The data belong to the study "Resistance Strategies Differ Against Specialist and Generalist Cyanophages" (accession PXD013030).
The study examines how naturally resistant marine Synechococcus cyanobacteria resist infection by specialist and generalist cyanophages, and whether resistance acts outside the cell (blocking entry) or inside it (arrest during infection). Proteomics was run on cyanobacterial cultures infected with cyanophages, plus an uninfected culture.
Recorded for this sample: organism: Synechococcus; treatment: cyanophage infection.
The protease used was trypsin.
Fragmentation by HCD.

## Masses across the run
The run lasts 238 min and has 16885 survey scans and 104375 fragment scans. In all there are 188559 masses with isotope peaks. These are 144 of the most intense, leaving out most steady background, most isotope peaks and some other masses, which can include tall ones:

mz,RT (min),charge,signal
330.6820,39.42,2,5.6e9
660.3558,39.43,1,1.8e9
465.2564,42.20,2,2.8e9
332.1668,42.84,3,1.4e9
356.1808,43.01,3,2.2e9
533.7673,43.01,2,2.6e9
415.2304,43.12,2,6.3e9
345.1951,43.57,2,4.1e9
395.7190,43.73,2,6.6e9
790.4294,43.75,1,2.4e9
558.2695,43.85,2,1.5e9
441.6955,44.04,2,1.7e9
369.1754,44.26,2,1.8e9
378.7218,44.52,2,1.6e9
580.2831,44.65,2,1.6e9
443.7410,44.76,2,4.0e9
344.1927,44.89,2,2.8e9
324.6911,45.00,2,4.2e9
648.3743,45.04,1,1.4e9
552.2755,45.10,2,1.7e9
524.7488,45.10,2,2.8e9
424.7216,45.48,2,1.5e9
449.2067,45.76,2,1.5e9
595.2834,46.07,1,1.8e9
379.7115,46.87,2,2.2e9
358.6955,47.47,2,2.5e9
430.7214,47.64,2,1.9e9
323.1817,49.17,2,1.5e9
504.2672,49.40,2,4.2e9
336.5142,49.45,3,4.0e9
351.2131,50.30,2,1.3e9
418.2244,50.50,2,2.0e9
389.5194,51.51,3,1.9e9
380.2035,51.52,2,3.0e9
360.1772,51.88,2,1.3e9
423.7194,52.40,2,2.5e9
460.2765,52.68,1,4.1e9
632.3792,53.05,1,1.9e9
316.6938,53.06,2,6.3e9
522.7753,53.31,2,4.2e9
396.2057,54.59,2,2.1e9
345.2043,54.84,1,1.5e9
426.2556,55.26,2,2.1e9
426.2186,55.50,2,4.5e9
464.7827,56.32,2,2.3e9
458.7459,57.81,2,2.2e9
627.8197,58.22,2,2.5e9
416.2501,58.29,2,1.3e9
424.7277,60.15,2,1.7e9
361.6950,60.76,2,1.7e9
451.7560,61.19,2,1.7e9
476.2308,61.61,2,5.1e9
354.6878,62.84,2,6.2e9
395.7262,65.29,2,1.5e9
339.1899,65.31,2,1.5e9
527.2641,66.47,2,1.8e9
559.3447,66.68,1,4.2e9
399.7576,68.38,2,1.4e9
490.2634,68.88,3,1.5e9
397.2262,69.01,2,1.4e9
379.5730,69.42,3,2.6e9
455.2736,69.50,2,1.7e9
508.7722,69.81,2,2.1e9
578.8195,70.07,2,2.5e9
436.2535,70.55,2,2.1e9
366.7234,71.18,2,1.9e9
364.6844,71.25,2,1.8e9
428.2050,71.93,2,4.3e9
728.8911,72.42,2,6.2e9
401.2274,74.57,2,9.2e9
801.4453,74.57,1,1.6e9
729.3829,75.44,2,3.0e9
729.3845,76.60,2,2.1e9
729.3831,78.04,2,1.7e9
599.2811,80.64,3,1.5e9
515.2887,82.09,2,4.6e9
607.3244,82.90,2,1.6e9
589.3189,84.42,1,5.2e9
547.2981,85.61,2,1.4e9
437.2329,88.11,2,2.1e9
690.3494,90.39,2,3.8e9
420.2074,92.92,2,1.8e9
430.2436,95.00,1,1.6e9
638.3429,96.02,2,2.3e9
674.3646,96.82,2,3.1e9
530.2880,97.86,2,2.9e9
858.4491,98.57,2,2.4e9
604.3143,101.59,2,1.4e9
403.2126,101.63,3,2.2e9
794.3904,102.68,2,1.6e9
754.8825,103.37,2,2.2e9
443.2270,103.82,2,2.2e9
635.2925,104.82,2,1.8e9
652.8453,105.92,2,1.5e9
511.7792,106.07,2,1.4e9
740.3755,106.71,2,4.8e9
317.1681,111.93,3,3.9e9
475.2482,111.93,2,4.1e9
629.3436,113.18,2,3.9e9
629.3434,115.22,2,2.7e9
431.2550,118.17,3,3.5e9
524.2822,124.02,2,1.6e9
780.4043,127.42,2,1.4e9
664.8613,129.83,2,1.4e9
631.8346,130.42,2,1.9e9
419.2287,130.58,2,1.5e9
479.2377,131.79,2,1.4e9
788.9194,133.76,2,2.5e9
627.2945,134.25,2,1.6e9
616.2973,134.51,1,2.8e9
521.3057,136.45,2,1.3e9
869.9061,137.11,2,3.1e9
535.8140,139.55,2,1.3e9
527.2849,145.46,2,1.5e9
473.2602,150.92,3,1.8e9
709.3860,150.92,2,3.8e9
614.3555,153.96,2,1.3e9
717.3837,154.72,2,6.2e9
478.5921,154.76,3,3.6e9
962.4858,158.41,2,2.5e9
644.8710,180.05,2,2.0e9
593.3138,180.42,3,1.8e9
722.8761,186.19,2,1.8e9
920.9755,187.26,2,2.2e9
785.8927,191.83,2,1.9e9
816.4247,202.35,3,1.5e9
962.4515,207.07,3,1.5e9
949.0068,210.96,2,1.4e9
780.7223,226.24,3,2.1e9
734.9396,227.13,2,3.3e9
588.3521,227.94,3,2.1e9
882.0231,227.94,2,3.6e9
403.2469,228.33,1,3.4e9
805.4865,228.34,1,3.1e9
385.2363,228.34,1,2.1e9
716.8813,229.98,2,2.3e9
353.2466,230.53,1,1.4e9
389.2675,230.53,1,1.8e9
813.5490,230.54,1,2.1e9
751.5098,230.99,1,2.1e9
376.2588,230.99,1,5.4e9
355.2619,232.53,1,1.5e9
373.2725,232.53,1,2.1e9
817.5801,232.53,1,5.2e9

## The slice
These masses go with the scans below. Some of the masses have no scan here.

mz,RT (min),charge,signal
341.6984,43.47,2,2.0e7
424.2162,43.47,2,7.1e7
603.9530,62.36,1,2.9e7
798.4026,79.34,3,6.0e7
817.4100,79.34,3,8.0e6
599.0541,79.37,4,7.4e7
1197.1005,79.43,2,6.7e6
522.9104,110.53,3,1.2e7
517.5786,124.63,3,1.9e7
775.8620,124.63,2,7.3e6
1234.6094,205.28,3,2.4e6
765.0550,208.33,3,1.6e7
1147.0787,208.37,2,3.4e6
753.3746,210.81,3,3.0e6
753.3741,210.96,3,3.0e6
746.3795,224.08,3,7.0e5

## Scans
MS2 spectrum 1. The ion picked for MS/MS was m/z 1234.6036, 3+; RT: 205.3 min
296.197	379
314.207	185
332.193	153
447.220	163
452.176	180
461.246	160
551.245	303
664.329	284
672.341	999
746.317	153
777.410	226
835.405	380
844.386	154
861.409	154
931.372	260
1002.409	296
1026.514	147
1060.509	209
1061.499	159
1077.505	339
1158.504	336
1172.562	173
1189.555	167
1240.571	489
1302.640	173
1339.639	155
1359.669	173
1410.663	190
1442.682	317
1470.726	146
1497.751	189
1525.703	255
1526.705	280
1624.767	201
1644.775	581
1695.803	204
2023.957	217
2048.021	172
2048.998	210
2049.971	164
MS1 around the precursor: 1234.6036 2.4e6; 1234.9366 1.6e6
Ion assignments:
1644.775: y32²⁺
296.197: b3-H2O
314.207: b3
1172.562: y12
1026.514: y10-H2O
Interpretation: ISLVPADGC[+57.0215]ANPGDQVILGNTC[+57.0215]LYGATGGELFAHGR with an M+1 precursor
Estimated confidence: possible, 55%

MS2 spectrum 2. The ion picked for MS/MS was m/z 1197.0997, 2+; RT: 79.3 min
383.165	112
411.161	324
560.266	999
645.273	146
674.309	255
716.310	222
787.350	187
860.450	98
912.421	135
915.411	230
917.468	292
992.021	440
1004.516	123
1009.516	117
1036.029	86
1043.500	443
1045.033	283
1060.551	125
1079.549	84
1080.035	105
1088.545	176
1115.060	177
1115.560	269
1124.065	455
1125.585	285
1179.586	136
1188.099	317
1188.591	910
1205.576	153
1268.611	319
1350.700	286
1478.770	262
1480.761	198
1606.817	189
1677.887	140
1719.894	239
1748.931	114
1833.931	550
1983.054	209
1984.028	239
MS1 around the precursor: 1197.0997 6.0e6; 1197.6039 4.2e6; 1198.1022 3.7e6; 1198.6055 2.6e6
Ion assignments:
560.266: y6
1188.591: precursor-NH3²⁺
1833.931: b17
1124.065: b22²⁺
1043.500: b10
992.021: y19²⁺
411.161: b4
1268.611: b12
1188.099: precursor-H2O²⁺
917.468: b17²⁺
1350.700: y13
1125.585: y11
1045.033: b20²⁺
1115.560: b22-NH3²⁺
674.309: y7
1719.894: b16
915.411: b9
716.310: b7
1983.054: y19
1606.817: b15
787.350: b8
1115.060: b22-H2O²⁺
1088.545: b21²⁺
645.273: b6
1677.887: y16
1060.551: y20²⁺
1009.516: b19²⁺
1748.931: y17
383.165: a4
1080.035: b21-NH3²⁺
860.450: b16²⁺
1036.029: b20-H2O²⁺
1079.549: b21-H2O²⁺
Interpretation: GSEHPHAAQKPQPLQLNPSASAQ
Estimated confidence: confident, 99%

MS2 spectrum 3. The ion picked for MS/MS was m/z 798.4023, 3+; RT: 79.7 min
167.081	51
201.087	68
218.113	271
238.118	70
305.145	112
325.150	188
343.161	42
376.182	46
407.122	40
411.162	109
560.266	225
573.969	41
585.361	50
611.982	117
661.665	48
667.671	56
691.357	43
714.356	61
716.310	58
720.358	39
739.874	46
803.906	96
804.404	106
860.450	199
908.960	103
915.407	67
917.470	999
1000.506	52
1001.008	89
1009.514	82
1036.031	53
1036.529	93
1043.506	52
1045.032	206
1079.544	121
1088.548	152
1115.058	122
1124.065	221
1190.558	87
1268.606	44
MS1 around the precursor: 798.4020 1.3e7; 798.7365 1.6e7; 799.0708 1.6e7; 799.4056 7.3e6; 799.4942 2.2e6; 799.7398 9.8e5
Same neutral mass as scan 2, in a different charge state and at about the same time. The peaks in common include scan 2's b12, b16²⁺, b17²⁺, b19²⁺, b20²⁺, b21²⁺, b22²⁺ and y6.
Ion assignments:
917.470: b17²⁺
218.113: y2
560.266: y6
1124.065: b22²⁺
1045.032: b20²⁺
860.450: b16²⁺
1088.548: b21²⁺
1115.058: b22-H2O²⁺
1079.544: b21-H2O²⁺
305.145: y3
411.162: b4
804.404: b15²⁺ isotope
908.960: b17-NH3²⁺
803.906: b15²⁺
1036.529: b20-H2O²⁺ isotope
1001.008: b19-NH3²⁺
1009.514: b19²⁺
201.087: y2-NH3
915.407: b9
716.310: b7
1036.031: b20-H2O²⁺
1043.506: b10
1000.506: b19-H2O²⁺
739.874: b14²⁺
376.182: y4
1268.606: b12
343.161: int(PSAS)
Interpretation: GSEHPHAAQKPQPLQLNPSASAQ
Estimated confidence: confident, 99%

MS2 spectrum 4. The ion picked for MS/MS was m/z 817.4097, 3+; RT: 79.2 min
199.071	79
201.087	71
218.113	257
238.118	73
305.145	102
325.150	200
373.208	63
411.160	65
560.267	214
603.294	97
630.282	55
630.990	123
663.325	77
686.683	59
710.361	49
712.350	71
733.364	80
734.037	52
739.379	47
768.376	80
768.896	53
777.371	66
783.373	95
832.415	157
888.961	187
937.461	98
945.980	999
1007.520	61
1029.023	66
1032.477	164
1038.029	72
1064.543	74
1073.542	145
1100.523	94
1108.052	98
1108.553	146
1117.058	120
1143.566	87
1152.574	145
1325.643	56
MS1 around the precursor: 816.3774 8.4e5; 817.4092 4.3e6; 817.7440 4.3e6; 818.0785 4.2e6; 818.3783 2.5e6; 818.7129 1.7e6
Ion assignments:
945.980: b17²⁺
218.113: y2
560.267: y6
888.961: b16²⁺
832.415: b15²⁺
1108.553: y11-NH3
1152.574: b22²⁺
1073.542: b20²⁺
1117.058: b21²⁺
305.145: y3
1108.052: b21-H2O²⁺
937.461: b17-NH3²⁺
1100.523: b10
1143.566: b22-H2O²⁺
663.325: b12²⁺
1064.543: b20-H2O²⁺
1038.029: b19²⁺
201.087: y2-NH3
1029.023: b19-H2O²⁺
411.160: b4
1325.643: b12
Interpretation: GSEHPH[+57.0215]AAQKPQPLQLNPSASAQ
Estimated confidence: possible, 40%
Alternatives: GSEHPHAAQK[+57.0215]PQPLQLNPSASAQ (unlikely, 30%)

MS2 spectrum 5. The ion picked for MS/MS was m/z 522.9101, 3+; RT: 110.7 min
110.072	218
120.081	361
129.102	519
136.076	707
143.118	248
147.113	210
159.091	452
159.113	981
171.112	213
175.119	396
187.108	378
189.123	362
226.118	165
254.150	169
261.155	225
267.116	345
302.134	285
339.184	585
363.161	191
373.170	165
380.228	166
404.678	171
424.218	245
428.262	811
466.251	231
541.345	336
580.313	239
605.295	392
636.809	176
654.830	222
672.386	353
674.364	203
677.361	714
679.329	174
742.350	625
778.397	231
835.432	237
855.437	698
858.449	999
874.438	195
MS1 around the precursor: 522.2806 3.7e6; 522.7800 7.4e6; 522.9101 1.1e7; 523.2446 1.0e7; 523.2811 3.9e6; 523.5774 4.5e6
Ion assignments:
677.361: y6
136.076: imm(Y)
339.184: y6²⁺
129.102: y1-H2O
159.091: imm(W)
120.081: imm(F)
267.116: a2
424.218: y3
580.313: y5
835.432: y8
261.155: y2
110.072: imm(H)
147.113: y1
636.809: y12²⁺
254.150: int(PGV)
Interpretation: M[+15.9949]FGGHWGTPGVYNK
Estimated confidence: probable, 95%

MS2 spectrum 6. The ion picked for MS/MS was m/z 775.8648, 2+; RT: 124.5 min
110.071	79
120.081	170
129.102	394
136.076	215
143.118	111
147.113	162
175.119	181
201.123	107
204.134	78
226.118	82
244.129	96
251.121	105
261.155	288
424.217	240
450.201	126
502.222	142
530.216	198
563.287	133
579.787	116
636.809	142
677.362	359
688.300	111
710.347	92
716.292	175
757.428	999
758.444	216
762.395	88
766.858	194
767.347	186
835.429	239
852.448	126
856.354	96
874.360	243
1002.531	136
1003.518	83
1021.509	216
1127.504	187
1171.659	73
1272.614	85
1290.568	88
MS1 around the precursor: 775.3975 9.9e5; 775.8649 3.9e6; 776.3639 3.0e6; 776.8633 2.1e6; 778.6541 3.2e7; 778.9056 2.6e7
Against scan 5, the neutral mass is about 15.99 Da lighter. The peaks in common include that scan's y1, y2, y3, y6, y8 and y12²⁺.
Ion assignments:
129.102: y1-H2O
677.362: y6
261.155: y2
874.360: b8
424.217: y3
835.429: y8
1021.509: y9
136.076: imm(Y)
530.216: b5
766.858: precursor-H2O²⁺
1127.504: b11
767.347: precursor-NH3²⁺
716.292: b6
120.081: imm(F)
147.113: y1
636.809: y12²⁺
502.222: a5
563.287: y5-NH3
579.787: y10²⁺
688.300: a6
251.121: a2
244.129: y2-NH3
856.354: b8-H2O
710.347: y13²⁺
1290.568: b12
1272.614: y12
110.071: imm(H)
Interpretation: MFGGHWGTPGVYNK
Estimated confidence: confident, 99%

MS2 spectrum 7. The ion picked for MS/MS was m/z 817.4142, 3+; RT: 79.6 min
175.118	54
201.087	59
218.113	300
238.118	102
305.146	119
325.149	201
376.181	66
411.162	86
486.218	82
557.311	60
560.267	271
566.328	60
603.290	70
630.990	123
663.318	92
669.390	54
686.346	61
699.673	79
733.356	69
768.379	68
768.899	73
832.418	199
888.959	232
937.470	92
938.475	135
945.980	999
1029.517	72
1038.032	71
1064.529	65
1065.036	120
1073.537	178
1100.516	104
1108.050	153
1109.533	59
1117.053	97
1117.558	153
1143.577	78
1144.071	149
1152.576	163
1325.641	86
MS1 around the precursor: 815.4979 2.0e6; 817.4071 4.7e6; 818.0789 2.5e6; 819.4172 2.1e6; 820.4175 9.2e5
Ion assignments:
945.980: b17²⁺
218.113: y2
560.267: y6
888.959: b16²⁺
832.418: b15²⁺
1073.537: b20²⁺
1152.576: b22²⁺
1117.558: b21²⁺ isotope
1108.050: b21-H2O²⁺
1144.071: b22-NH3²⁺
1065.036: b20-NH3²⁺
305.146: y3
1100.516: b10
1117.053: b21²⁺
663.318: b12²⁺
937.470: b17-NH3²⁺
1325.641: b12
411.162: b4
1143.577: b22-H2O²⁺
1029.517: b19-NH3²⁺
1038.032: b19²⁺
768.379: b14²⁺
376.181: y4
1064.529: b20-H2O²⁺
566.328: int(PLQLN)
201.087: y2-NH3
Interpretation: GSEHPH[+57.0215]AAQKPQPLQLNPSASAQ
Estimated confidence: possible, 40%
Alternatives: GSEHPHAAQK[+57.0215]PQPLQLNPSASAQ (unlikely, 30%)

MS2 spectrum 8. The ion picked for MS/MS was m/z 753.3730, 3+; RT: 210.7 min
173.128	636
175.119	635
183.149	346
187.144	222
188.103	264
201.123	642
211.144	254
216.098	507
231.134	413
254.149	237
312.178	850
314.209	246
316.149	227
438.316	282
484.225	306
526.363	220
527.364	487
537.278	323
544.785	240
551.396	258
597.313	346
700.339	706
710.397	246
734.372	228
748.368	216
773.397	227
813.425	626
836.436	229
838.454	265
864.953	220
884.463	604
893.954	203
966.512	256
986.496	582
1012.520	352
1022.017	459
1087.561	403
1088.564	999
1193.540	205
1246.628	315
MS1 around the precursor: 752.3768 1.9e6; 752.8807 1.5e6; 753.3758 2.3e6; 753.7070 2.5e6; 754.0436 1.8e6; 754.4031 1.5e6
Ion assignments:
312.178: y2
175.119: y1
986.496: y18²⁺
216.098: b2
1022.017: y19²⁺
597.313: y5
484.225: y4
838.454: y7
188.103: a2
966.512: y8
710.397: y6
836.436: y15²⁺
1193.540: b12
893.954: y16²⁺
Interpretation: NTAGQDVALTAEVQQLLGDHR with a sodium ion in place of a proton (+21.982 Da) (unlocalised)
Estimated confidence: probable, 90%

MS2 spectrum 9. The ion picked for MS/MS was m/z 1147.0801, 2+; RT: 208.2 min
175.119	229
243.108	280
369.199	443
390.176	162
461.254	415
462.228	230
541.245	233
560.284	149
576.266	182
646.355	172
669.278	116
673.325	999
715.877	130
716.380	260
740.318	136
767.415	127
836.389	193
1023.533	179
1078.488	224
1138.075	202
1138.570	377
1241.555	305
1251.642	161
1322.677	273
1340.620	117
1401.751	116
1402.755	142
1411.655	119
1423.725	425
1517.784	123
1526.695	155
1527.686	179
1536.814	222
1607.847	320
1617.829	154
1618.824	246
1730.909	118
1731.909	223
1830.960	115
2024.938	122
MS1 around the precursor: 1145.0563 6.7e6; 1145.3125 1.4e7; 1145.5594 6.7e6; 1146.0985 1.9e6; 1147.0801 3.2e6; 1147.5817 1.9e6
Ion assignments:
369.199: y2
1423.725: y12
1138.570: precursor-NH3²⁺
1607.847: y14
1322.677: y11
541.245: y4
175.119: y1
1536.814: y13
1138.075: precursor-H2O²⁺
1023.533: y8
1251.642: y10
740.318: b8-NH3
767.415: y6
669.278: b7-NH3
Interpretation: NTAGQDVALTAEVQQLLGDH[+57.0215]R
Estimated confidence: probable, 90%

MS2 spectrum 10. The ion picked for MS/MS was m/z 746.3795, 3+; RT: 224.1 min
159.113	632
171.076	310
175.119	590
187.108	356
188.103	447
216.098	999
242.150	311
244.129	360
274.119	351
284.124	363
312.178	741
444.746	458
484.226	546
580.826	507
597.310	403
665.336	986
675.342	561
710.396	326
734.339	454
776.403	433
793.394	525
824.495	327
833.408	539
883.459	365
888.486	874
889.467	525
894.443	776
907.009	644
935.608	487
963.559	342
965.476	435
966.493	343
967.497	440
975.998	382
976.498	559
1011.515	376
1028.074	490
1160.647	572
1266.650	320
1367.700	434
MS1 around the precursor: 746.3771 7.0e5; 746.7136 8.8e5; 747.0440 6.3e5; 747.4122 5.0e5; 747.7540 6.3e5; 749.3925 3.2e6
Against scan 9, this peptide measures about 56.03 Da lighter. Recurring here: that scan's y1. Shifted by that mass: that scan's y8 to 967.497, y11 to 1266.650, y12 to 1367.700.
Ion assignments:
216.098: b2
312.178: y2
175.119: y1
675.342: y12-H2O²⁺
976.498: y18²⁺ isotope
484.226: y4
188.103: a2
967.497: y8
1367.700: y12
776.403: y14²⁺
597.310: y5
975.998: y18²⁺
1011.515: y19²⁺
883.459: y16²⁺
710.396: y6
1266.650: y11
Interpretation: NTAGQDVALTAEVQ[+0.9840]QLLGDHR
Estimated confidence: possible, 55%
Alternatives: NTAGQDVALTAEVQQ[+0.9840]LLGDHR (possible, 45%)

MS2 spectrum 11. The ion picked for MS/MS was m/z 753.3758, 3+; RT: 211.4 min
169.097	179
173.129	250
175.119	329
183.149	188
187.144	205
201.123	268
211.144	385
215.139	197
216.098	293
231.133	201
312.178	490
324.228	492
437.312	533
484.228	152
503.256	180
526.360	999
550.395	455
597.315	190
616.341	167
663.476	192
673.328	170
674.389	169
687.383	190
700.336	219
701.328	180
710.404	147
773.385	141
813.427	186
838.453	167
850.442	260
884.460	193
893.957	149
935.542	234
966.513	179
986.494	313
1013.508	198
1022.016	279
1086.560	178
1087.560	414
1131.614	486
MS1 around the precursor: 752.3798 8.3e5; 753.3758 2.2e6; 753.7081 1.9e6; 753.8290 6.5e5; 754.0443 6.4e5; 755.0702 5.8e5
Same precursor as scan 8. The peaks in common include scan 8's y2, y4, y5, y7, y8, y16²⁺, y18²⁺ and y19²⁺.
Ion assignments:
312.178: y2
175.119: y1
986.494: y18²⁺
216.098: b2
1022.016: y19²⁺
1013.508: y19-NH3²⁺
597.315: y5
966.513: y8
838.453: y7
484.228: y4
893.957: y16²⁺
Interpretation: NTAGQDVALTAEVQQLLGDHR with a sodium ion in place of a proton (+21.982 Da) (unlocalised)
Estimated confidence: probable, 90%

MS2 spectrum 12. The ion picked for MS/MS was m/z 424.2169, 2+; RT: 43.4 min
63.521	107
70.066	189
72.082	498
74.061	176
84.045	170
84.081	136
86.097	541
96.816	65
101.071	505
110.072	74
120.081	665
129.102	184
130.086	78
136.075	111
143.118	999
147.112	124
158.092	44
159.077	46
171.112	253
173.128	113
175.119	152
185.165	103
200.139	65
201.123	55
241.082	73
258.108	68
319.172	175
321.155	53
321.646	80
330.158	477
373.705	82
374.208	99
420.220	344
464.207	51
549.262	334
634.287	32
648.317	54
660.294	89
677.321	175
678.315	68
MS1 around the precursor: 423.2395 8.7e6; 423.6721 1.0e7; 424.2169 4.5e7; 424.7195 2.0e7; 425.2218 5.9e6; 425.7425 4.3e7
Ion assignments:
143.118: a2
86.097: imm(L/I)
101.071: imm(Q)
330.158: y6-H2O²⁺
420.220: y4
549.262: y5
171.112: b2
74.061: imm(T)
677.321: y6
319.172: y3
84.045: imm(E-H2O)
175.119: y1
660.294: y6-NH3
258.108: int(QE)
159.077: int(TG)
158.092: y1-NH3
Interpretation: GLQETGSR
Estimated confidence: confident, 99%

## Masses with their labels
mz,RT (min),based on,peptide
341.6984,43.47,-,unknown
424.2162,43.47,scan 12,GLQETGSR
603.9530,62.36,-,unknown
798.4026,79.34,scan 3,GSEHPHAAQKPQPLQLNPSASAQ
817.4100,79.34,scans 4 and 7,GSEHPH[+57.0215]AAQKPQPLQLNPSASAQ (only a guess)
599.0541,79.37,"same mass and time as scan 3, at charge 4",GSEHPHAAQKPQPLQLNPSASAQ
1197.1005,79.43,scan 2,GSEHPHAAQKPQPLQLNPSASAQ
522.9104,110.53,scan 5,M[+15.9949]FGGHWGTPGVYNK
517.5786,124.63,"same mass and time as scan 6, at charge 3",MFGGHWGTPGVYNK
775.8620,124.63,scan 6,MFGGHWGTPGVYNK
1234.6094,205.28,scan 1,ISLVPADGC[+57.0215]ANPGDQVILGNTC[+57.0215]LYGATGGELFAHGR with an M+1 precursor (uncertain)
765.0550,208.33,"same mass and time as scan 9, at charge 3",NTAGQDVALTAEVQQLLGDH[+57.0215]R
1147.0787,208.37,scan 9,NTAGQDVALTAEVQQLLGDH[+57.0215]R
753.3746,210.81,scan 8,NTAGQDVALTAEVQQLLGDHR + a sodium ion in place of a proton (+21.982 Da) (site open)
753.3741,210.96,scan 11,NTAGQDVALTAEVQQLLGDHR with a sodium ion in place of a proton (+21.982 Da); the site is not settled
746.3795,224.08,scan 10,NTAGQDVALTAEVQ[+0.9840]QLLGDHR (site uncertain)